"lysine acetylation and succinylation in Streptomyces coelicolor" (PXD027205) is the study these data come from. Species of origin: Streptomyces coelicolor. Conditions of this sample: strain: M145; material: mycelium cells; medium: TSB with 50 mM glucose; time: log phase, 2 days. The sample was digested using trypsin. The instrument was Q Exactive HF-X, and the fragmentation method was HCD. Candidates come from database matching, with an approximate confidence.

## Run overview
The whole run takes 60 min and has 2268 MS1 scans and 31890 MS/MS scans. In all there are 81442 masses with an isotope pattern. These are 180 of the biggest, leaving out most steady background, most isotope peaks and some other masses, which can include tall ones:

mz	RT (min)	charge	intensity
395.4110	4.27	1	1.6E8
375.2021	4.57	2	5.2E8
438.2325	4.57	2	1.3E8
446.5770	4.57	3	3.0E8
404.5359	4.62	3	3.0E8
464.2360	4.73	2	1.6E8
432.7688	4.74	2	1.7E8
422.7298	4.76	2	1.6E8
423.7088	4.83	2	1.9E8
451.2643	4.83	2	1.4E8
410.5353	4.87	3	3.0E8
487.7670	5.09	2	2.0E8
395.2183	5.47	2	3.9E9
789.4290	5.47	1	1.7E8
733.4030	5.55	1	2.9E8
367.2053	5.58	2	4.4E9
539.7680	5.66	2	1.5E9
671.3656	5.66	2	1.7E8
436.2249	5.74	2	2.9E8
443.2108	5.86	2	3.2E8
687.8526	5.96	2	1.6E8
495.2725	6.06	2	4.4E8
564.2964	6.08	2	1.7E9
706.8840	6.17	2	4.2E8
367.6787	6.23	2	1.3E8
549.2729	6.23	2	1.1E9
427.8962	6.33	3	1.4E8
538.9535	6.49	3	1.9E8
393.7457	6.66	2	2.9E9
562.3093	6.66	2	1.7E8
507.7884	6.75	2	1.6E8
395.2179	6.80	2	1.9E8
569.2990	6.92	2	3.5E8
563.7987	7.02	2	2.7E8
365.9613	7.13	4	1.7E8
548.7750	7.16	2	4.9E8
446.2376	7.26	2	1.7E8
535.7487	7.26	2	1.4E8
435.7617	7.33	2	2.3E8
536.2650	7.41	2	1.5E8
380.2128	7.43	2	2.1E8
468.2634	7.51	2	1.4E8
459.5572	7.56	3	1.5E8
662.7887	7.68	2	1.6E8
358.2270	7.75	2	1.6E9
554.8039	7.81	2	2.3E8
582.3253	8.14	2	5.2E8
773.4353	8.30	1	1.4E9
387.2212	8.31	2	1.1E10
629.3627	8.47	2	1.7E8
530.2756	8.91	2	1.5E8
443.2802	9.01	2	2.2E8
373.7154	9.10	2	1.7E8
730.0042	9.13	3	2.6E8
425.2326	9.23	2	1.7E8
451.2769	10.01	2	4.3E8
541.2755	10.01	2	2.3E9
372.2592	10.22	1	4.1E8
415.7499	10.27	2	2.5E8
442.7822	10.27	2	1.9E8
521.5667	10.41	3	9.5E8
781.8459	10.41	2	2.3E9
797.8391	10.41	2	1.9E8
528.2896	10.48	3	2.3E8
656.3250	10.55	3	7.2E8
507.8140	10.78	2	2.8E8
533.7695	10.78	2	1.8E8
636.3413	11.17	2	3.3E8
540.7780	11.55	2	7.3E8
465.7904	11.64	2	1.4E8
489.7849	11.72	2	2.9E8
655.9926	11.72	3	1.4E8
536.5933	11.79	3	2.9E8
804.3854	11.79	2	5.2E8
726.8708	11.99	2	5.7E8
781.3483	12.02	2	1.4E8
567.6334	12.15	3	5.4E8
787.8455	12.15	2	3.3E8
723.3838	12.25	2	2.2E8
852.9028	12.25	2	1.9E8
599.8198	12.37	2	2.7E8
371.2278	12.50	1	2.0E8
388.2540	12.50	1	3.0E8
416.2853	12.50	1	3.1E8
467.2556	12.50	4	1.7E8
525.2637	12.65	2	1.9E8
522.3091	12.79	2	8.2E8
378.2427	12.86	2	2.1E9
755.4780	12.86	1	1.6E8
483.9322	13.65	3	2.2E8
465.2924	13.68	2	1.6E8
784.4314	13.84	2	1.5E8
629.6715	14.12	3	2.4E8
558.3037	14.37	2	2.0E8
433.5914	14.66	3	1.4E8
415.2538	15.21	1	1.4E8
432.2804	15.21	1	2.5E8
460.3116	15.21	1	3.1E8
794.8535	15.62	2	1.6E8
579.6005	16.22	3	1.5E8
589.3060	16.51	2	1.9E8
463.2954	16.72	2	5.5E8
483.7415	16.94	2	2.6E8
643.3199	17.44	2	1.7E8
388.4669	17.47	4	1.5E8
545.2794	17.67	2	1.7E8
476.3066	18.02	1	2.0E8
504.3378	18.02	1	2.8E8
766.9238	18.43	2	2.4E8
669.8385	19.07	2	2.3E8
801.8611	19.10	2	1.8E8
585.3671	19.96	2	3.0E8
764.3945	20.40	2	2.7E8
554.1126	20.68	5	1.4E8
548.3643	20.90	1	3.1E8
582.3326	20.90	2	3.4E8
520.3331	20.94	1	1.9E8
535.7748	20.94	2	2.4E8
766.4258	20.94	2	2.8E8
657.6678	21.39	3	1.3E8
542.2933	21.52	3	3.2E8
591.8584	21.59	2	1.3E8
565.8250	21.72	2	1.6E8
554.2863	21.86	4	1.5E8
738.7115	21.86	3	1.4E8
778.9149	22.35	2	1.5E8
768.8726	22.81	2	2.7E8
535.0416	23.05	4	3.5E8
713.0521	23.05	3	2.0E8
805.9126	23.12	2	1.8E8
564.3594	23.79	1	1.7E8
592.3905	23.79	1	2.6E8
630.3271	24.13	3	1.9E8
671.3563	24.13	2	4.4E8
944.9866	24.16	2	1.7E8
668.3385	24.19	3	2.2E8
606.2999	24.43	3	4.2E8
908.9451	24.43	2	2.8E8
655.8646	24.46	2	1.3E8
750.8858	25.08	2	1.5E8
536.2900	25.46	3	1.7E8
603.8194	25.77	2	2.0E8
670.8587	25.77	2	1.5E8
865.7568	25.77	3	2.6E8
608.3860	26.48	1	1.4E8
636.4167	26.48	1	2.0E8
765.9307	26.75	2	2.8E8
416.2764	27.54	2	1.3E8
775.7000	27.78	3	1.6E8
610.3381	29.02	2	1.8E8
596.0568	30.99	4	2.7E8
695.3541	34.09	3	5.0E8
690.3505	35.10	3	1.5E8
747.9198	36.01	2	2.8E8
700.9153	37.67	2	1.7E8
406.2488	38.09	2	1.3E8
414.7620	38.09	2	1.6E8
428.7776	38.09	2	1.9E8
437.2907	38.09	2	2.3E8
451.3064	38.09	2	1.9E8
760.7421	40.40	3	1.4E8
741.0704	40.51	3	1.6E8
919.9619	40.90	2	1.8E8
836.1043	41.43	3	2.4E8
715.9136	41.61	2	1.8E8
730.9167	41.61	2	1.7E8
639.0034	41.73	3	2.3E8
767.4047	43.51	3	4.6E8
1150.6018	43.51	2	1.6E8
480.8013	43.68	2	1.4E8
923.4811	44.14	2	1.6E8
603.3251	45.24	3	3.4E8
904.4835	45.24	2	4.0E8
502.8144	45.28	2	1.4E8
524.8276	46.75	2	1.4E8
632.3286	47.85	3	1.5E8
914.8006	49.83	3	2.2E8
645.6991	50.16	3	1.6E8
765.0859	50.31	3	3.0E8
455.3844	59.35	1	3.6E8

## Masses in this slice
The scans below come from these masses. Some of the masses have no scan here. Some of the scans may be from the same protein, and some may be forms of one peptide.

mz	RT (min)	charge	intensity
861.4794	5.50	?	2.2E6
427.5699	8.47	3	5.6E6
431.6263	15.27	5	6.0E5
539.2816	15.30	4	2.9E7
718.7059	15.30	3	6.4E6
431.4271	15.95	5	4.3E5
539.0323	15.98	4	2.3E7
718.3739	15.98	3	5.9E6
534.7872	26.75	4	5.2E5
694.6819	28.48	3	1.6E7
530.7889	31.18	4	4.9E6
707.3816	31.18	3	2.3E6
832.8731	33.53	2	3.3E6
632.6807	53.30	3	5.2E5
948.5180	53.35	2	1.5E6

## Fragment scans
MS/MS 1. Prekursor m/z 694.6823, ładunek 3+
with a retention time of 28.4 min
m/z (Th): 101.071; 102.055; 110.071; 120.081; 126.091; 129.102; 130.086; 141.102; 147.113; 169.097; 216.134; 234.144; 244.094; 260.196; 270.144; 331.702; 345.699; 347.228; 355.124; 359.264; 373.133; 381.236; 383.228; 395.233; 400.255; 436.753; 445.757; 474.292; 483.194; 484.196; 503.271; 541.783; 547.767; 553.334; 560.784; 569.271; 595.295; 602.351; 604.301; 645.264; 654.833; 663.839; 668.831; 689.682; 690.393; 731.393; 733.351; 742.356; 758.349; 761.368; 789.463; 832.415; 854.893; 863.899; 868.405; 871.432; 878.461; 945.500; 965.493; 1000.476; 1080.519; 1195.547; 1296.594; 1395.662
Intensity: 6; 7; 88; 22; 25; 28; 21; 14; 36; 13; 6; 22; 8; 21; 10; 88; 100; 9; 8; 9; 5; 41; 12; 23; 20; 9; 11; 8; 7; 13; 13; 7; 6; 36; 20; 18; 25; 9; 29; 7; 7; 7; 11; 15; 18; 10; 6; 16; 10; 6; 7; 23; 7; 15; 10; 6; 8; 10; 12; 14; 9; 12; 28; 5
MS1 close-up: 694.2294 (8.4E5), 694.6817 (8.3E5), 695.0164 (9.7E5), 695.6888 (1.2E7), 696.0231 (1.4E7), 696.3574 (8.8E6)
Putative IDs: none found

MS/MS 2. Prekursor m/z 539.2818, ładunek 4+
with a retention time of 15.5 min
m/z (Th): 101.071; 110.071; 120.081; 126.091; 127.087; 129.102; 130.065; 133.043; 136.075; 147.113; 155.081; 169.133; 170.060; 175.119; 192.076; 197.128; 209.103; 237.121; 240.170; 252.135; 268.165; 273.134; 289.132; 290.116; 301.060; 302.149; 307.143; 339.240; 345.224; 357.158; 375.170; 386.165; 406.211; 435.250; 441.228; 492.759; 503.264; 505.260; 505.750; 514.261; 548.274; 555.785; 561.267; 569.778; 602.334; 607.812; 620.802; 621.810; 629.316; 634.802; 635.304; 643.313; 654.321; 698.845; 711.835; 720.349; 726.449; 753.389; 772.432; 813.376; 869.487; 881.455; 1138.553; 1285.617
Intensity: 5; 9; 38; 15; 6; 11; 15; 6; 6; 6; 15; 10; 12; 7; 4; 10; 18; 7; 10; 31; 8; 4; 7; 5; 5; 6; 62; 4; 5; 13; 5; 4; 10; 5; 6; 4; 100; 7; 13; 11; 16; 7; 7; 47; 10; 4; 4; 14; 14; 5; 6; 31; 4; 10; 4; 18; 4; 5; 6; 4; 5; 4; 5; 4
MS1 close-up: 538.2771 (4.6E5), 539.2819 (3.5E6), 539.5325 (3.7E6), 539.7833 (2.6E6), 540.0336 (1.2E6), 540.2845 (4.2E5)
Putative IDs:
- AHHK[+43.0058]HVQEQFPGLVPVC[+57.0215]K, 0.85
Protein: Alanine racemase N-terminal domain-containing protein (SCO3903, Q9X8T9)
Assignments:
| m/z | ion |
|---|---|
| 147.113 | y1 +K |
| 307.143 | y2 +C[+57.0215] |
| 406.211 | y3 +V |
| 503.264 | y4 +P |
| 252.135 | y4^2 |
| 602.334 | y5 +V |
| 772.432 | y7 +GL |
| 869.487 | y8 +P |
| 435.250 | y8^2 |
| 209.103 | b2 +AH |
| 654.321 | b5 +HK[+43.0058]H |
| 753.389 | b6 +V |
| 881.455 | b7 +Q |
| 441.228 | b7^2 |
| 505.750 | b8^2 +E |
| 1138.553 | b9 +Q |
| 569.778 | b9^2 |
| 1285.617 | b10 +F |
| 643.313 | b10^2 |
| 720.349 | b12^2 +PG |
| 129.102 | y1-18 |
| 289.132 | y2-18 |
| 290.116 | y2-17 |
| 561.267 | b9-17^2 |
| 634.802 | b10-17^2 |
| 711.835 | b12-17^2 |
| 127.087 | PG-28 internal |
| 155.081 | PG internal |
| 169.133 | VP-28 internal |
| 197.128 | VP internal |
| 268.165 | PGL internal |
| 302.149 | FPG internal |
| 357.158 | PVC[+57.0215] internal |
| 386.165 | QEQ internal |
| 101.071 | imm Q |
| 110.071 | imm H |
| 120.081 | imm F |
| 133.043 | imm C(cam) |
| 635.304 | b10-17^2 isotope |

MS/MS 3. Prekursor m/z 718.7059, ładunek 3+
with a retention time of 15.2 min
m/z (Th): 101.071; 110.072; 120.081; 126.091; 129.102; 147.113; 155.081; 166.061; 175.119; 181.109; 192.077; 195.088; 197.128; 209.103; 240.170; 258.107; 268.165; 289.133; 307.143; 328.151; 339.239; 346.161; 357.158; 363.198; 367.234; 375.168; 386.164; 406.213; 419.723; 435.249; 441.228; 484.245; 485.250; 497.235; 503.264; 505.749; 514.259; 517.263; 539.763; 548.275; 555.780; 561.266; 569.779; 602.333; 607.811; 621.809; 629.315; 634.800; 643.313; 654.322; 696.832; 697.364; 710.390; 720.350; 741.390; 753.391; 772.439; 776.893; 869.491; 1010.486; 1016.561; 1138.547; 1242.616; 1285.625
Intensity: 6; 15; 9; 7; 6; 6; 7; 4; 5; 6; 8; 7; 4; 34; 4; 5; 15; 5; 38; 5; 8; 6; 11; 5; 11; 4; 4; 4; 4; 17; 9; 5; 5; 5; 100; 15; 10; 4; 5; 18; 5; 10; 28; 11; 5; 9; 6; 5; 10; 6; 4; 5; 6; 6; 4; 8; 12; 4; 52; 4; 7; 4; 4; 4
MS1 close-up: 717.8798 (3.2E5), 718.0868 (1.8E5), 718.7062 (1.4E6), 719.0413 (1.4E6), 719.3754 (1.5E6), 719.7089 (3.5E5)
The same neutral mass as scan 2, in a different charge state and at about the same time. Recurring here: scan 2's y1, y2, y3, y4, y5, y7, y8 and y8^2.
Putative IDs:
- AHHK[+43.0058]HVQEQFPGLVPVC[+57.0215]K, 0.90
Protein: Alanine racemase N-terminal domain-containing protein (SCO3903, Q9X8T9)
Assignments:
| m/z | ion |
|---|---|
| 147.113 | y1 +K |
| 307.143 | y2 +C[+57.0215] |
| 406.213 | y3 +V |
| 503.264 | y4 +P |
| 602.333 | y5 +V |
| 772.439 | y7 +GL |
| 869.491 | y8 +P |
| 435.249 | y8^2 |
| 1016.561 | y9 +F |
| 209.103 | b2 +AH |
| 346.161 | b3 +H |
| 517.263 | b4 +K[+43.0058] |
| 654.322 | b5 +H |
| 753.391 | b6 +V |
| 441.228 | b7^2 +Q |
| 1010.486 | b8 +E |
| 505.749 | b8^2 |
| 1138.547 | b9 +Q |
| 569.779 | b9^2 |
| 1285.625 | b10 +F |
| 643.313 | b10^2 |
| 720.350 | b12^2 +PG |
| 776.893 | b13^2 +L |
| 129.102 | y1-18 |
| 289.133 | y2-18 |
| 328.151 | b3-18 |
| 497.235 | b8-17^2 |
| 561.266 | b9-17^2 |
| 634.800 | b10-17^2 |
| 181.109 | a2 |
| 155.081 | PG internal |
| 197.128 | VP internal |
| 258.107 | QE internal |
| 268.165 | PGL internal |
| 357.158 | PVC[+57.0215] internal |
| 367.234 | PGLV internal |
| 386.164 | QEQ internal |
| 101.071 | imm Q |
| 110.072 | imm H |
| 120.081 | imm F |

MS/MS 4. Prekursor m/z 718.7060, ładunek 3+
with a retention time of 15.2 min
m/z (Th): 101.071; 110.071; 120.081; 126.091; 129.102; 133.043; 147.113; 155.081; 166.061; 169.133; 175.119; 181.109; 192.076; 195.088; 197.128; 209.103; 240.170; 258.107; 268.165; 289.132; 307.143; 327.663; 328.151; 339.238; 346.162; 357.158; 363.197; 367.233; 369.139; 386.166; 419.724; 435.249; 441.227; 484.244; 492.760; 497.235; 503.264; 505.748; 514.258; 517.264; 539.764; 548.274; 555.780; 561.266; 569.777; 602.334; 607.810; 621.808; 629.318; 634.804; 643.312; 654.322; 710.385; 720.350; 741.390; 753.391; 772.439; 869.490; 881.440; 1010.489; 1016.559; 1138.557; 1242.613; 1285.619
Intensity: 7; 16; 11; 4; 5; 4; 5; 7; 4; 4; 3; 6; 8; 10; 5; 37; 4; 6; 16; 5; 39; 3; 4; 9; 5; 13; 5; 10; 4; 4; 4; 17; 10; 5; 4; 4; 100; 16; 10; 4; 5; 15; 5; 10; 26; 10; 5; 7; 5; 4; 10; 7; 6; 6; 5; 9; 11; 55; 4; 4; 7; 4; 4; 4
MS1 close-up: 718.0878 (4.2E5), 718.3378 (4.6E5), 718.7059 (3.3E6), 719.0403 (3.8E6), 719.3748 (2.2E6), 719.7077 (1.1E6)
Same precursor as scan 3 and at about the same time. Recurring here: that scan's y1, y2, y4, y5, y7, y8, y8^2 and y9.
Putative IDs:
- AHHK[+43.0058]HVQEQFPGLVPVC[+57.0215]K, 0.90
Protein: Alanine racemase N-terminal domain-containing protein (SCO3903, Q9X8T9)
Assignments:
| m/z | ion |
|---|---|
| 147.113 | y1 +K |
| 307.143 | y2 +C[+57.0215] |
| 503.264 | y4 +PV |
| 602.334 | y5 +V |
| 772.439 | y7 +GL |
| 869.490 | y8 +P |
| 435.249 | y8^2 |
| 1016.559 | y9 +F |
| 209.103 | b2 +AH |
| 346.162 | b3 +H |
| 517.264 | b4 +K[+43.0058] |
| 654.322 | b5 +H |
| 327.663 | b5^2 |
| 753.391 | b6 +V |
| 881.440 | b7 +Q |
| 441.227 | b7^2 |
| 1010.489 | b8 +E |
| 505.748 | b8^2 |
| 1138.557 | b9 +Q |
| 569.777 | b9^2 |
| 1285.619 | b10 +F |
| 643.312 | b10^2 |
| 720.350 | b12^2 +PG |
| 129.102 | y1-18 |
| 289.132 | y2-18 |
| 328.151 | b3-18 |
| 497.235 | b8-17^2 |
| 561.266 | b9-17^2 |
| 634.804 | b10-17^2 |
| 181.109 | a2 |
| 155.081 | PG internal |
| 169.133 | VP-28 internal |
| 197.128 | VP internal |
| 258.107 | QE internal |
| 268.165 | PGL internal |
| 357.158 | PVC[+57.0215] internal |
| 367.233 | PGLV internal |
| 386.166 | QEQ internal |
| 101.071 | imm Q |
| 110.071 | imm H |
| 120.081 | imm F |
| 133.043 | imm C(cam) |

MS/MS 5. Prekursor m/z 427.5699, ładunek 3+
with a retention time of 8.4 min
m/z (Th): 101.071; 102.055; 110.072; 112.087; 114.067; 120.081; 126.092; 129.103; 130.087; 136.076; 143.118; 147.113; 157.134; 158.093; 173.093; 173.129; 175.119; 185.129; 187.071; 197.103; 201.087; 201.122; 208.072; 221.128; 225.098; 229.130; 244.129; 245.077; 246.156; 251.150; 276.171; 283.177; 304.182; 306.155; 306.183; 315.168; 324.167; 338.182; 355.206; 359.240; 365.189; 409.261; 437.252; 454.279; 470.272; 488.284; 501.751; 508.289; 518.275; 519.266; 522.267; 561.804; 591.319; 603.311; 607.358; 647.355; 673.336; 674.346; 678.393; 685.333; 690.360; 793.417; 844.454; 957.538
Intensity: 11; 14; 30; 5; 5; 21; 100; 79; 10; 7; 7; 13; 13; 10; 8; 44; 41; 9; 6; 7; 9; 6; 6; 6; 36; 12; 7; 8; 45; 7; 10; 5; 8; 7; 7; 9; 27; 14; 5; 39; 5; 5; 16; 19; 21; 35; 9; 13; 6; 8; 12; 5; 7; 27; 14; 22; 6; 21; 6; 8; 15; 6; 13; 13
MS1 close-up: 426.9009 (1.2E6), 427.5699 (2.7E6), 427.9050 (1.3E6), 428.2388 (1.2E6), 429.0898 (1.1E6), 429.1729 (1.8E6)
Putative IDs:
- VSHLK[+42.0106]ADELAR, 0.99
Protein: Alanine racemase N-terminal domain-containing protein (SCO3903, Q9X8T9)
Assignments:
| m/z | ion |
|---|---|
| 175.119 | y1 +R |
| 246.156 | y2 +A |
| 359.240 | y3 +L |
| 488.284 | y4 +E |
| 603.311 | y5 +D |
| 674.346 | y6 +A |
| 844.454 | y7 +K[+42.0106] |
| 957.538 | y8 +L |
| 591.319 | y10^2 +SH |
| 324.167 | b3 +VSH |
| 437.252 | b4 +L |
| 607.358 | b5 +K[+42.0106] |
| 304.182 | b5^2 |
| 678.393 | b6 +A |
| 793.417 | b7 +D |
| 518.275 | b9^2 +EL |
| 158.093 | y1-17 |
| 229.130 | y2-17 |
| 470.272 | y4-18 |
| 306.155 | b3-18 |
| 338.182 | SHL internal |
| 508.289 | SHLK[+42.0106] internal |
| 102.055 | imm E |
| 110.072 | imm H |
| 112.087 | imm R-17 |
| 126.092 | imm K(ac)-17 |
| 143.118 | imm K(ac) |

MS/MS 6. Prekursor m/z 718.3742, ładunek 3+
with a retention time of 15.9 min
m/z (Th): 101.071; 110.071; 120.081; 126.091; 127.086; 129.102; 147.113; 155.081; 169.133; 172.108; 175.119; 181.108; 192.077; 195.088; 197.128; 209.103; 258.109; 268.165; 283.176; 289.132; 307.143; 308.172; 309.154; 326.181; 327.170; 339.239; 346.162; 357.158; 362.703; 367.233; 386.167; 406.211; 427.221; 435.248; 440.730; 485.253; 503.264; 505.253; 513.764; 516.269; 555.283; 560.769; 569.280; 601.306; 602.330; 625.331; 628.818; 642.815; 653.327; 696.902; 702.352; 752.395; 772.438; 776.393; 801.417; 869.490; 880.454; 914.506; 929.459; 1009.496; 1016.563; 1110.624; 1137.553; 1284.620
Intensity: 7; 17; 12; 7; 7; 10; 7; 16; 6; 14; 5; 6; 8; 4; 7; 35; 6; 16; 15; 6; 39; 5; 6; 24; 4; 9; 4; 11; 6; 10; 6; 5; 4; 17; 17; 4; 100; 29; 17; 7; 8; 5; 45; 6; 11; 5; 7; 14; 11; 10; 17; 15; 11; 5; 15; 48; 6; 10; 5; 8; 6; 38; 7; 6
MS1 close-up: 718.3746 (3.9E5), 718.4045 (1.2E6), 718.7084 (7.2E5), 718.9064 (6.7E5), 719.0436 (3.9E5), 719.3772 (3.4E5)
Relative to scan 3, the neutral mass is about 1.00 Da lighter. Shared peaks include that scan's y2, y3, y4, y5, y7, y8, y8^2 and y9. Moved by the same mass, divided by the ion's charge: that scan's b4 to 516.269, b5 to 653.327, b6 to 752.395, b7^2 to 440.730, b8 to 1009.496.
Putative IDs:
- AHHK[+42.0106]HVQEQFPGLVPVC[+57.0215]K, 0.99
Protein: Alanine racemase N-terminal domain-containing protein (SCO3903, Q9X8T9)
Assignments:
| m/z | ion |
|---|---|
| 147.113 | y1 +K |
| 307.143 | y2 +C[+57.0215] |
| 406.211 | y3 +V |
| 503.264 | y4 +P |
| 602.330 | y5 +V |
| 772.438 | y7 +GL |
| 869.490 | y8 +P |
| 435.248 | y8^2 |
| 1016.563 | y9 +F |
| 209.103 | b2 +AH |
| 346.162 | b3 +H |
| 516.269 | b4 +K[+42.0106] |
| 653.327 | b5 +H |
| 327.170 | b5^2 |
| 752.395 | b6 +V |
| 880.454 | b7 +Q |
| 440.730 | b7^2 |
| 1009.496 | b8 +E |
| 505.253 | b8^2 |
| 1137.553 | b9 +Q |
| 569.280 | b9^2 |
| 1284.620 | b10 +F |
| 642.815 | b10^2 |
| 776.393 | b13^2 +PGL |
| 129.102 | y1-18 |
| 289.132 | y2-18 |
| 485.253 | y4-18 |
| 628.818 | y11-17^2 |
| 560.769 | b9-17^2 |
| 181.108 | a2 |
| 625.331 | a5 |
| 127.086 | PG-28 internal |
| 155.081 | PG internal |
| 169.133 | VP-28 internal |
| 197.128 | VP internal |
| 258.109 | QE internal |
| 268.165 | PGL internal |
| 308.172 | HK[+42.0106] internal |
| 357.158 | PVC[+57.0215] internal |
| 367.233 | PGLV internal |
| 386.167 | QEQ internal |
| 101.071 | imm Q |
| 110.071 | imm H |
| 120.081 | imm F |
| 126.091 | imm K(ac)-17 |

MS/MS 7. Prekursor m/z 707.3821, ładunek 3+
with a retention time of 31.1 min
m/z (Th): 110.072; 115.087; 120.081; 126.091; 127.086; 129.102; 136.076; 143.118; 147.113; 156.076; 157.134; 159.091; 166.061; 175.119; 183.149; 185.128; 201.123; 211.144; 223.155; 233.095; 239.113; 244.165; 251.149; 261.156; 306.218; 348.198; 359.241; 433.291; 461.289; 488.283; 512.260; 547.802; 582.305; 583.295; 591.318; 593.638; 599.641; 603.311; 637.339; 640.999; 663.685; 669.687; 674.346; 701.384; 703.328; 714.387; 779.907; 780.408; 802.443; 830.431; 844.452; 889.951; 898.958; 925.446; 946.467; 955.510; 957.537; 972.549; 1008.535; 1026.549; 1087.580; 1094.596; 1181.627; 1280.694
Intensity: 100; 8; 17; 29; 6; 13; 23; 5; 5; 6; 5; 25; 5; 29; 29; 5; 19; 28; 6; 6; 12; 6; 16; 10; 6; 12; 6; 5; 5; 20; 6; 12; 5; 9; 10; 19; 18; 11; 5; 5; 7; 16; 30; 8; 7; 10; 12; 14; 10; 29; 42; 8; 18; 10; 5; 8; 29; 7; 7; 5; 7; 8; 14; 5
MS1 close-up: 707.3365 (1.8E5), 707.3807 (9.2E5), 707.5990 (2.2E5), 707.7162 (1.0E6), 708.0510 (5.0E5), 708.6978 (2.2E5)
Against scan 5, the neutral mass is about 839.44 Da heavier. Recurring here: that scan's y1, y3, y4, y5, y6, y7, y8 and y10^2.
Putative IDs:
- LPLHTMFVSHLK[+42.0106]ADELAR, 0.99
Protein: Alanine racemase N-terminal domain-containing protein (SCO3903, Q9X8T9)
Assignments:
| m/z | ion |
|---|---|
| 175.119 | y1 +R |
| 359.241 | y3 +LA |
| 488.283 | y4 +E |
| 603.311 | y5 +D |
| 674.346 | y6 +A |
| 844.452 | y7 +K[+42.0106] |
| 957.537 | y8 +L |
| 1094.596 | y9 +H |
| 547.802 | y9^2 |
| 1181.627 | y10 +S |
| 591.318 | y10^2 |
| 1280.694 | y11 +V |
| 714.387 | y12^2 +F |
| 779.907 | y13^2 +M |
| 830.431 | y14^2 +T |
| 898.958 | y15^2 +H |
| 599.641 | y15^3 |
| 955.510 | y16^2 +L |
| 637.339 | y16^3 |
| 669.687 | y17^3 +P |
| 211.144 | b2 +LP |
| 461.289 | b4 +LH |
| 1026.549 | b9 |
| 582.305 | b10^2 +H |
| 889.951 | y15-18^2 |
| 306.218 | b3-18 |
| 1008.535 | b9-18 |
| 183.149 | a2 |
| 433.291 | a4 |
| 701.384 | p-18^3 |
| 157.134 | LA-28 internal |
| 185.128 | LA internal |
| 223.155 | LH-28 internal |
| 233.095 | TM internal |
| 239.113 | HT internal |
| 251.149 | LH internal |
| 110.072 | imm H |
| 120.081 | imm F |
| 126.091 | imm K(ac)-17 |
| 143.118 | imm K(ac) |
| 780.408 | y13^2 isotope |

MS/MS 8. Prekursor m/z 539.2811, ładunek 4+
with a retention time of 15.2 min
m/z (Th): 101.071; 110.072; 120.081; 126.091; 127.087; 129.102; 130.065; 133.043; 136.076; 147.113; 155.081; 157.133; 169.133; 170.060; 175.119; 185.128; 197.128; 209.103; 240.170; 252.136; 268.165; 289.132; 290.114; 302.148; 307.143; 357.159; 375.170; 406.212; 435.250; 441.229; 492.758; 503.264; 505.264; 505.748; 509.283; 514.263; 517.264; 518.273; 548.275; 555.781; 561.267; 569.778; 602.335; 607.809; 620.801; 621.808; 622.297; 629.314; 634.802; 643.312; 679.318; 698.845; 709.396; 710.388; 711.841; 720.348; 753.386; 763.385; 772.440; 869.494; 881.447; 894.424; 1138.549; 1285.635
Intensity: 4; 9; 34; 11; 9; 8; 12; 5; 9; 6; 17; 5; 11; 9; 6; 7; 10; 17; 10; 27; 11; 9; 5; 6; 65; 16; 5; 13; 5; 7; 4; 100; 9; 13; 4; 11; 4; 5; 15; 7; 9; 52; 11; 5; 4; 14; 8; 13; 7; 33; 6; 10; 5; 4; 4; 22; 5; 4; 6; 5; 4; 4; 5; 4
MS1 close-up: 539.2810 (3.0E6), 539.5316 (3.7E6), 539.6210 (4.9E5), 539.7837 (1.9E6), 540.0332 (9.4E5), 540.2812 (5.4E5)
The same neutral mass as scan 3, at another charge and at about the same time. The peaks in common include scan 3's y1, y2, y3, y4, y5, y7, y8 and y8^2.
Putative IDs:
- AHHK[+43.0058]HVQEQFPGLVPVC[+57.0215]K, 0.85
Protein: Alanine racemase N-terminal domain-containing protein (SCO3903, Q9X8T9)
Assignments:
| m/z | ion |
|---|---|
| 147.113 | y1 +K |
| 307.143 | y2 +C[+57.0215] |
| 406.212 | y3 +V |
| 503.264 | y4 +P |
| 252.136 | y4^2 |
| 602.335 | y5 +V |
| 772.440 | y7 +GL |
| 869.494 | y8 +P |
| 435.250 | y8^2 |
| 209.103 | b2 +AH |
| 517.264 | b4 +HK[+43.0058] |
| 753.386 | b6 +HV |
| 881.447 | b7 +Q |
| 441.229 | b7^2 |
| 505.748 | b8^2 +E |
| 1138.549 | b9 +Q |
| 569.778 | b9^2 |
| 643.312 | b10^2 +F |
| 720.348 | b12^2 +PG |
| 129.102 | y1-18 |
| 289.132 | y2-18 |
| 290.114 | y2-17 |
| 561.267 | b9-17^2 |
| 634.802 | b10-17^2 |
| 711.841 | b12-17^2 |
| 127.087 | PG-28 internal |
| 155.081 | PG internal |
| 169.133 | VP-28 internal |
| 197.128 | VP internal |
| 268.165 | PGL internal |
| 302.148 | FPG internal |
| 357.159 | PVC[+57.0215] internal |
| 101.071 | imm Q |
| 110.072 | imm H |
| 120.081 | imm F |
| 133.043 | imm C(cam) |

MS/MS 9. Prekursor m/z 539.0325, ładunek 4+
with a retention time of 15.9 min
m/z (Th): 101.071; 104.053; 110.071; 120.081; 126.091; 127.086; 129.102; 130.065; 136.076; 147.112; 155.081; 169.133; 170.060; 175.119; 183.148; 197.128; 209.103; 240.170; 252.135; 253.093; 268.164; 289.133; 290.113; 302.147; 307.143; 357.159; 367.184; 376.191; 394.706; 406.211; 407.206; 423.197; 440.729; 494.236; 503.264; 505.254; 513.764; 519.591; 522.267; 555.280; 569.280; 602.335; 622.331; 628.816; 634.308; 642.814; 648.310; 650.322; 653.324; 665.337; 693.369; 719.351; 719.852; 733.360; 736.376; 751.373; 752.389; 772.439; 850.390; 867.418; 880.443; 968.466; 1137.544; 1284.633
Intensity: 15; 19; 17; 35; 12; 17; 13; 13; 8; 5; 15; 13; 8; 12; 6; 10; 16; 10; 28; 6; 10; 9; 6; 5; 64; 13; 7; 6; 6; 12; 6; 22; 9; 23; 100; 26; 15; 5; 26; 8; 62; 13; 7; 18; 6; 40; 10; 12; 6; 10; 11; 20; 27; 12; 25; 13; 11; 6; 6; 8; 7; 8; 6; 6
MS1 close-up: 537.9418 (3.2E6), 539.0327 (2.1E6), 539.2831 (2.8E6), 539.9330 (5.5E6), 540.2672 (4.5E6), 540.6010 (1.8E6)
Same neutral mass as scan 6, at another charge and at about the same time. Recurring here: that scan's b10, b10^2, y1, y2, y3, y4, y5 and y7.
Putative IDs:
- AHHK[+42.0106]HVQEQFPGLVPVC[+57.0215]K, 0.99
Protein: Alanine racemase N-terminal domain-containing protein (SCO3903, Q9X8T9)
Assignments:
| m/z | ion |
|---|---|
| 147.112 | y1 +K |
| 307.143 | y2 +C[+57.0215] |
| 406.211 | y3 +V |
| 503.264 | y4 +P |
| 252.135 | y4^2 |
| 602.335 | y5 +V |
| 772.439 | y7 +GL |
| 209.103 | b2 +AH |
| 653.324 | b5 +HK[+42.0106]H |
| 752.389 | b6 +V |
| 880.443 | b7 +Q |
| 440.729 | b7^2 |
| 505.254 | b8^2 +E |
| 1137.544 | b9 +Q |
| 569.280 | b9^2 |
| 1284.633 | b10 +F |
| 642.814 | b10^2 |
| 719.852 | b12^2 +PG |
| 129.102 | y1-18 |
| 289.133 | y2-18 |
| 290.113 | y2-17 |
| 628.816 | y11-17^2 |
| 127.086 | PG-28 internal |
| 155.081 | PG internal |
| 169.133 | VP-28 internal |
| 197.128 | VP internal |
| 268.164 | PGL internal |
| 302.147 | FPG internal |
| 357.159 | PVC[+57.0215] internal |
| 494.236 | HVQE internal |
| 101.071 | imm Q |
| 110.071 | imm H |
| 120.081 | imm F |
| 126.091 | imm K(ac)-17 |

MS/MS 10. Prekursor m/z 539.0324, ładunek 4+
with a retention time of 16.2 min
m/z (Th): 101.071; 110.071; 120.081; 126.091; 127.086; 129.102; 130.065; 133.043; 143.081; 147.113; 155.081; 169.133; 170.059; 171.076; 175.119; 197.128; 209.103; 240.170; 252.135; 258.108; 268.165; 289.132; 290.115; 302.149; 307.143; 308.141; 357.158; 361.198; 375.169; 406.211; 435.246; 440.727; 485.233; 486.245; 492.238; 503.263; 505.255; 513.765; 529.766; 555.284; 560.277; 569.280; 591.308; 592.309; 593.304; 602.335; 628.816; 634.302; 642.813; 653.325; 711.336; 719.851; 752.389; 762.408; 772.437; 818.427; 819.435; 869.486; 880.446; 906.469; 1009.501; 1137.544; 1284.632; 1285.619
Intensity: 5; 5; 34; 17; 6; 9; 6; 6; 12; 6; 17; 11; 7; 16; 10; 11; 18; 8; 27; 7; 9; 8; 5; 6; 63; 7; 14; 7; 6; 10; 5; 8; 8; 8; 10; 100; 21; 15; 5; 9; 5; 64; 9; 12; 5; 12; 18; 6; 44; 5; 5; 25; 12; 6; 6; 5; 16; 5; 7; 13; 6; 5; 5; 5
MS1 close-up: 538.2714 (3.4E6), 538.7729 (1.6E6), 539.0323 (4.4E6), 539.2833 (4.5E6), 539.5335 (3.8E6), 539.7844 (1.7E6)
The same neutral mass as scan 6, at another charge and at about the same time. The peaks in common include scan 6's y1, y2, y3, y4, y5, y7, y8 and y8^2.
Putative IDs:
- AHHK[+42.0106]HVQEQFPGLVPVC[+57.0215]K, 0.99
Protein: Alanine racemase N-terminal domain-containing protein (SCO3903, Q9X8T9)
Assignments:
| m/z | ion |
|---|---|
| 147.113 | y1 +K |
| 307.143 | y2 +C[+57.0215] |
| 406.211 | y3 +V |
| 503.263 | y4 +P |
| 252.135 | y4^2 |
| 602.335 | y5 +V |
| 772.437 | y7 +GL |
| 869.486 | y8 +P |
| 435.246 | y8^2 |
| 819.435 | y14^2 |
| 209.103 | b2 +AH |
| 653.325 | b5 +HK[+42.0106]H |
| 752.389 | b6 +V |
| 880.446 | b7 +Q |
| 440.727 | b7^2 |
| 1009.501 | b8 +E |
| 505.255 | b8^2 |
| 1137.544 | b9 +Q |
| 569.280 | b9^2 |
| 1284.632 | b10 +F |
| 642.813 | b10^2 |
| 719.851 | b12^2 +PG |
| 129.102 | y1-18 |
| 289.132 | y2-18 |
| 290.115 | y2-17 |
| 486.245 | y4-17 |
| 628.816 | y11-17^2 |
| 560.277 | b9-18^2 |
| 634.302 | b10-17^2 |
| 711.336 | b12-17^2 |
| 127.086 | PG-28 internal |
| 155.081 | PG internal |
| 169.133 | VP-28 internal |
| 197.128 | VP internal |
| 258.108 | QE internal |
| 268.165 | PGL internal |
| 302.149 | FPG internal |
| 357.158 | PVC[+57.0215] internal |
| 485.233 | VQEQ internal |
| 101.071 | imm Q |
| 110.071 | imm H |
| 120.081 | imm F |
| 126.091 | imm K(ac)-17 |
| 133.043 | imm C(cam) |

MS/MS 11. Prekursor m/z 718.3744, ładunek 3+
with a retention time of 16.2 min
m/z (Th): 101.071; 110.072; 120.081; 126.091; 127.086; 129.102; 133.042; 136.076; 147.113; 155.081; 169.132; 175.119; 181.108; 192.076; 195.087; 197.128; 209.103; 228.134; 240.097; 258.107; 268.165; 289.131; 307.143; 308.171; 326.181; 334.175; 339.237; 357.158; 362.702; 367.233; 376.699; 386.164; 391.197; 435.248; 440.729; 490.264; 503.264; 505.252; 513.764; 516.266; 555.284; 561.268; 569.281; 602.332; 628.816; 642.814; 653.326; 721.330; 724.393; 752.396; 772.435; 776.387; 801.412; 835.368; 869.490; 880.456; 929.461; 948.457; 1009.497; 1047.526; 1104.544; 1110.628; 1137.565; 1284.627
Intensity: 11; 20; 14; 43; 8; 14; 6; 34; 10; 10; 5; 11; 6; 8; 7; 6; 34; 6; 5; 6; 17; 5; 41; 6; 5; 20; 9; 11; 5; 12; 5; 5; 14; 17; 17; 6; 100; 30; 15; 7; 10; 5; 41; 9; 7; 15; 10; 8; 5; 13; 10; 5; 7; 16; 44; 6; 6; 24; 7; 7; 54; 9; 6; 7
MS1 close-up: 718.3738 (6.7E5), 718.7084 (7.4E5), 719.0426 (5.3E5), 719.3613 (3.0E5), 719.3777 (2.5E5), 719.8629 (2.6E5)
Same neutral mass as scan 9, at another charge and at about the same time. Shared peaks include scan 9's b9^2, b10, b10^2, y1, y2, y4, y5 and y7.
Putative IDs:
- AHHK[+42.0106]HVQEQFPGLVPVC[+57.0215]K, 0.99
Protein: Alanine racemase N-terminal domain-containing protein (SCO3903, Q9X8T9)
Assignments:
| m/z | ion |
|---|---|
| 147.113 | y1 +K |
| 307.143 | y2 +C[+57.0215] |
| 503.264 | y4 +PV |
| 602.332 | y5 +V |
| 772.435 | y7 +GL |
| 869.490 | y8 +P |
| 435.248 | y8^2 |
| 209.103 | b2 +AH |
| 516.266 | b4 +HK[+42.0106] |
| 653.326 | b5 +H |
| 752.396 | b6 +V |
| 376.699 | b6^2 |
| 880.456 | b7 +Q |
| 440.729 | b7^2 |
| 1009.497 | b8 +E |
| 505.252 | b8^2 |
| 1137.565 | b9 +Q |
| 569.281 | b9^2 |
| 1284.627 | b10 +F |
| 642.814 | b10^2 |
| 776.387 | b13^2 +PGL |
| 129.102 | y1-18 |
| 289.131 | y2-18 |
| 628.816 | y11-17^2 |
| 181.108 | a2 |
| 127.086 | PG-28 internal |
| 155.081 | PG internal |
| 169.132 | VP-28 internal |
| 197.128 | VP internal |
| 228.134 | VQ internal |
| 240.097 | QE-18 internal |
| 258.107 | QE internal |
| 268.165 | PGL internal |
| 308.171 | HK[+42.0106] internal |
| 357.158 | PVC[+57.0215] internal |
| 367.233 | PGLV internal |
| 386.164 | QEQ internal |
| 101.071 | imm Q |
| 110.072 | imm H |
| 120.081 | imm F |
| 126.091 | imm K(ac)-17 |
| 133.042 | imm C(cam) |

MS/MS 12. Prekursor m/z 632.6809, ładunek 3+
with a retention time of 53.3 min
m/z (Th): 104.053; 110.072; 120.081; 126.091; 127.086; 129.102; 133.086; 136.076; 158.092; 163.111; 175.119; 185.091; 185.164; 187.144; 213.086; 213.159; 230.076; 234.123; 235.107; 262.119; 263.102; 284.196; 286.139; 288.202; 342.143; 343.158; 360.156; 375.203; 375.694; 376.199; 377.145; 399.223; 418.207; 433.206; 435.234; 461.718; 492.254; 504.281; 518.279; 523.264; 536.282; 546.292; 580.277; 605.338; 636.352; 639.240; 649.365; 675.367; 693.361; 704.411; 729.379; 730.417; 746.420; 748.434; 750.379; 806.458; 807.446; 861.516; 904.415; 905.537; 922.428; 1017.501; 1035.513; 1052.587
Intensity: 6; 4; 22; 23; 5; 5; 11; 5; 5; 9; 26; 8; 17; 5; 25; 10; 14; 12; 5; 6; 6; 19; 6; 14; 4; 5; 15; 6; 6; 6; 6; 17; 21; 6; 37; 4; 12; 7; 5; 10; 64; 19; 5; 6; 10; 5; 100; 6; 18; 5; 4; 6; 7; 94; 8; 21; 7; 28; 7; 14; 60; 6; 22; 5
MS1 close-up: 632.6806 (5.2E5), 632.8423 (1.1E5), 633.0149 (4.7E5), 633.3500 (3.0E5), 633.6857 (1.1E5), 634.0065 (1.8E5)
Putative IDs:
- IK[+42.0106]DFFGGDLLVLTPYR, 0.90
- [+42.0106]-IKDFFGGDLLVLTPYR, 0.10
Protein: Alanine racemase N-terminal domain-containing protein (SCO3903, Q9X8T9)
Assignments, assuming the first:
| m/z | ion |
|---|---|
| 175.119 | y1 +R |
| 435.234 | y3 +PY |
| 536.282 | y4 +T |
| 649.365 | y5 +L |
| 748.434 | y6 +V |
| 861.516 | y7 +L |
| 284.196 | b2 +IK[+42.0106] |
| 399.223 | b3 +D |
| 546.292 | b4 +F |
| 693.361 | b5 +F |
| 750.379 | b6 +G |
| 375.694 | b6^2 |
| 922.428 | b8 +GD |
| 461.718 | b8^2 |
| 1035.513 | b9 +L |
| 158.092 | y1-17 |
| 418.207 | y3-17 |
| 730.417 | y6-18 |
| 904.415 | b8-18 |
| 1017.501 | b9-18 |
| 185.164 | LV-28 internal |
| 213.159 | LV internal |
| 230.076 | GGD internal |
| 235.107 | DF-28 internal |
| 262.119 | FGG internal |
| 263.102 | DF internal |
| 286.139 | K[+42.0106]D internal |
| 343.158 | GGDL internal |
| 377.145 | FGGD internal |
| 433.206 | K[+42.0106]DF internal |
| 580.277 | K[+42.0106]DFF internal |
| 120.081 | imm F |
| 126.091 | imm K(ac)-17 |
| 136.076 | imm Y |

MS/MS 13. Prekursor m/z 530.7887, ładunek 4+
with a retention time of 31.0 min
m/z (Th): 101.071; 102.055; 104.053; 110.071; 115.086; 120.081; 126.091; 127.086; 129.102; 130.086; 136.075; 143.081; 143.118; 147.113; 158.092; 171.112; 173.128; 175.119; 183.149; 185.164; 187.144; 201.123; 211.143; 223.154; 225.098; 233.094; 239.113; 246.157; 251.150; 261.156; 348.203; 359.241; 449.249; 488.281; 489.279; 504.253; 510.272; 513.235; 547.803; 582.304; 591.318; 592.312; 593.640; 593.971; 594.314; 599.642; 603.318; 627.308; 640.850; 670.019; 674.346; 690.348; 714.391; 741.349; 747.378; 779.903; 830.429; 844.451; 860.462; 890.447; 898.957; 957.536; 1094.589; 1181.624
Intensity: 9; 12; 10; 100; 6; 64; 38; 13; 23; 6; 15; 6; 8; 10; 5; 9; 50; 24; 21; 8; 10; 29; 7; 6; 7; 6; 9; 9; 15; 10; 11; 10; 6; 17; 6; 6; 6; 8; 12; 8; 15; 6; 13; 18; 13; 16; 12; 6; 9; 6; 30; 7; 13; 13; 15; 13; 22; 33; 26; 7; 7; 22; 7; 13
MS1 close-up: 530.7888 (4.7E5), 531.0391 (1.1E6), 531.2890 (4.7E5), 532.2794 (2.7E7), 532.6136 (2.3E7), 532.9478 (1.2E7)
The same neutral mass as scan 7, at another charge and at about the same time. Shared peaks include that scan's y9^2, y10, y10^2, y12^2, y13^2, y14^2, y15^2 and y15^3.
Putative IDs:
- LPLHTMFVSHLK[+42.0106]ADELAR, 0.99
Protein: Alanine racemase N-terminal domain-containing protein (SCO3903, Q9X8T9)
Assignments:
| m/z | ion |
|---|---|
| 175.119 | y1 +R |
| 246.157 | y2 +A |
| 359.241 | y3 +L |
| 488.281 | y4 +E |
| 674.346 | y6 +AD |
| 844.451 | y7 +K[+42.0106] |
| 957.536 | y8 +L |
| 1094.589 | y9 +H |
| 547.803 | y9^2 |
| 1181.624 | y10 +S |
| 591.318 | y10^2 |
| 640.850 | y11^2 +V |
| 714.391 | y12^2 +F |
| 779.903 | y13^2 +M |
| 830.429 | y14^2 +T |
| 898.957 | y15^2 +H |
| 599.642 | y15^3 |
| 211.143 | b2 +LP |
| 582.304 | b10^2 |
| 158.092 | y1-17 |
| 890.447 | y15-17^2 |
| 183.149 | a2 |
| 223.154 | LH-28 internal |
| 225.098 | SH internal |
| 233.094 | TM internal |
| 239.113 | HT internal |
| 251.150 | LH internal |
| 348.203 | PLH internal |
| 449.249 | PLHT internal |
| 102.055 | imm E |
| 104.053 | imm M |
| 110.071 | imm H |
| 120.081 | imm F |
| 126.091 | imm K(ac)-17 |
| 143.118 | imm K(ac) |

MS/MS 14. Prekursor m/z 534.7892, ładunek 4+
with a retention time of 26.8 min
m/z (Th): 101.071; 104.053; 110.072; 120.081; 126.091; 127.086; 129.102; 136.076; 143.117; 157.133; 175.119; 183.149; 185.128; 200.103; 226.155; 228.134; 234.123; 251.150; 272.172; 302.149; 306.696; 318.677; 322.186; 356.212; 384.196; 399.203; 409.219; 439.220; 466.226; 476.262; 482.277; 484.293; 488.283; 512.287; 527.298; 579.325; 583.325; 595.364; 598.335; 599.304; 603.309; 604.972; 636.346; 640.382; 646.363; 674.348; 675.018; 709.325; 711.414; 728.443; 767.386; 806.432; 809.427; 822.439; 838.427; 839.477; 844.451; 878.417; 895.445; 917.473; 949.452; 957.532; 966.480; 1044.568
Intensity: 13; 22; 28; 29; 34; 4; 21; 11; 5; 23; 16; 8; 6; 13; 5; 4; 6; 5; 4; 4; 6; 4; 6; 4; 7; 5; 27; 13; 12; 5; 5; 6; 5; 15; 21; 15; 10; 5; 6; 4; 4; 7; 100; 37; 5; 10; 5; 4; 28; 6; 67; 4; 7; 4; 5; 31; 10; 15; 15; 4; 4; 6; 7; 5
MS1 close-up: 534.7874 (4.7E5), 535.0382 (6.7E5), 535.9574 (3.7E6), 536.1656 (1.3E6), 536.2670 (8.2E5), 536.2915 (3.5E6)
Against scan 13, the neutral mass is about 16.00 Da heavier. Shared peaks include scan 13's y1, y4, y6, y7 and y8. Shifted by that mass, divided by the ion's charge: scan 13's y14^2 to 838.427, y15^3 to 604.972.
Putative IDs:
- LPLHTM[+15.9949]FVSHLK[+42.0106]ADELAR, 0.95
Protein: Alanine racemase N-terminal domain-containing protein (SCO3903, Q9X8T9)
Assignments:
| m/z | ion |
|---|---|
| 175.119 | y1 +R |
| 488.283 | y4 +ELA |
| 603.309 | y5 +D |
| 674.348 | y6 +A |
| 844.451 | y7 +K[+42.0106] |
| 957.532 | y8 +L |
| 838.427 | y14^2 |
| 604.972 | y15^3 +H |
| 675.018 | y17^3 +PL |
| 806.432 | y14-64^2 |
| 183.149 | a2 |
| 104.053 | imm M |
| 110.072 | imm H |
| 120.081 | imm F |
| 126.091 | imm K(ac)-17 |
| 143.117 | imm K(ac) |

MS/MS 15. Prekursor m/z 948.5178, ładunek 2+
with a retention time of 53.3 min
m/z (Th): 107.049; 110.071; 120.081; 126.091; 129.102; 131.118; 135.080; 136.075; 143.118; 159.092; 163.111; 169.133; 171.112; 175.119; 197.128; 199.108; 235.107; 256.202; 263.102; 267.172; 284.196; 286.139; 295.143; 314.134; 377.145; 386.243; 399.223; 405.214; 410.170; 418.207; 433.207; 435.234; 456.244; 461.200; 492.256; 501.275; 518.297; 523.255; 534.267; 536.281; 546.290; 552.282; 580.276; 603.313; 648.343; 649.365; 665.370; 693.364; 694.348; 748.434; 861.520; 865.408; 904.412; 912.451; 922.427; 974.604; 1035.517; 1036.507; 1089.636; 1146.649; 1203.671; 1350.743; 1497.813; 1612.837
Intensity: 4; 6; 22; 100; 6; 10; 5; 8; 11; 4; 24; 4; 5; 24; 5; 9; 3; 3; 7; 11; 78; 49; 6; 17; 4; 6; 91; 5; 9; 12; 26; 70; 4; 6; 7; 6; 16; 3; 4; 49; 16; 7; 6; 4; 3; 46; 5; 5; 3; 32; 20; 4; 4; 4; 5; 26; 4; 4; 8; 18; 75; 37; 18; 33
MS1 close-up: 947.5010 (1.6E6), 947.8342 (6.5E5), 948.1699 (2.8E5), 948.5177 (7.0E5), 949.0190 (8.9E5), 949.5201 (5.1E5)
Same neutral mass as scan 12, in a different charge state and at about the same time. The peaks in common include that scan's b8, b9, y1, y3, y4, y5, y6 and y7.
Putative IDs:
- IK[+42.0106]DFFGGDLLVLTPYR, 0.99
Protein: Alanine racemase N-terminal domain-containing protein (SCO3903, Q9X8T9)
Assignments:
| m/z | ion |
|---|---|
| 175.119 | y1 +R |
| 435.234 | y3 +PY |
| 536.281 | y4 +T |
| 649.365 | y5 +L |
| 748.434 | y6 +V |
| 861.520 | y7 +L |
| 974.604 | y8 +L |
| 1089.636 | y9 +D |
| 1146.649 | y10 +G |
| 1203.671 | y11 +G |
| 1350.743 | y12 +F |
| 1497.813 | y13 +F |
| 1612.837 | y14 +D |
| 284.196 | b2 +IK[+42.0106] |
| 399.223 | b3 +D |
| 546.290 | b4 +F |
| 693.364 | b5 +F |
| 922.427 | b8 +GGD |
| 1035.517 | b9 +L |
| 418.207 | y3-17 |
| 267.172 | b2-17 |
| 904.412 | b8-18 |
| 256.202 | a2 |
| 518.297 | a4 |
| 665.370 | a5 |
| 171.112 | TP-28 internal |
| 199.108 | TP internal |
| 235.107 | DF-28 internal |
| 263.102 | DF internal |
| 286.139 | K[+42.0106]D internal |
| 295.143 | FF internal |
| 377.145 | FGGD internal |
| 410.170 | DFF internal |
| 433.207 | K[+42.0106]DF internal |
| 580.276 | K[+42.0106]DFF internal |
| 120.081 | imm F |
| 126.091 | imm K(ac)-17 |
| 136.075 | imm Y |
| 143.118 | imm K(ac) |

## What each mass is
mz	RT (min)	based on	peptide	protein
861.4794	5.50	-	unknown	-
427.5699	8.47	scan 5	VSHLK[+42.0106]ADELAR	Alanine racemase N-terminal domain-containing protein (Q9X8T9)
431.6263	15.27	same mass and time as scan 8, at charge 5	AHHK[+43.0058]HVQEQFPGLVPVC[+57.0215]K	Alanine racemase N-terminal domain-containing protein (Q9X8T9)
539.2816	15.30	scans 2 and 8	AHHK[+43.0058]HVQEQFPGLVPVC[+57.0215]K	Alanine racemase N-terminal domain-containing protein (Q9X8T9)
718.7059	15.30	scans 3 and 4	AHHK[+43.0058]HVQEQFPGLVPVC[+57.0215]K	Alanine racemase N-terminal domain-containing protein (Q9X8T9)
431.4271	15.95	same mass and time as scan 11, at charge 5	AHHK[+42.0106]HVQEQFPGLVPVC[+57.0215]K	Alanine racemase N-terminal domain-containing protein (Q9X8T9)
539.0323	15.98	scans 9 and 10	AHHK[+42.0106]HVQEQFPGLVPVC[+57.0215]K	Alanine racemase N-terminal domain-containing protein (Q9X8T9)
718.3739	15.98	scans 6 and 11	AHHK[+42.0106]HVQEQFPGLVPVC[+57.0215]K	Alanine racemase N-terminal domain-containing protein (Q9X8T9)
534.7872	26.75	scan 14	LPLHTM[+15.9949]FVSHLK[+42.0106]ADELAR	Alanine racemase N-terminal domain-containing protein (Q9X8T9)
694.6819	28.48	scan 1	unknown	-
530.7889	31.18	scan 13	LPLHTMFVSHLK[+42.0106]ADELAR	Alanine racemase N-terminal domain-containing protein (Q9X8T9)
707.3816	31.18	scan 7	LPLHTMFVSHLK[+42.0106]ADELAR	Alanine racemase N-terminal domain-containing protein (Q9X8T9)
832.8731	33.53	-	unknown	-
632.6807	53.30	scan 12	IK[+42.0106]DFFGGDLLVLTPYR (site uncertain)	Alanine racemase N-terminal domain-containing protein (Q9X8T9)
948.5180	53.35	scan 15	IK[+42.0106]DFFGGDLLVLTPYR	Alanine racemase N-terminal domain-containing protein (Q9X8T9)

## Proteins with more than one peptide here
- Scans 2, 3, 4, 5, 6, 7, 8, 9, 10, 11, 12, 13, 14 and 15: 4 peptides of Alanine racemase N-terminal domain-containing protein (SCO3903, Q9X8T9). These scans cover residues 14-31, 65-80 and 173-190 of its 343 residues.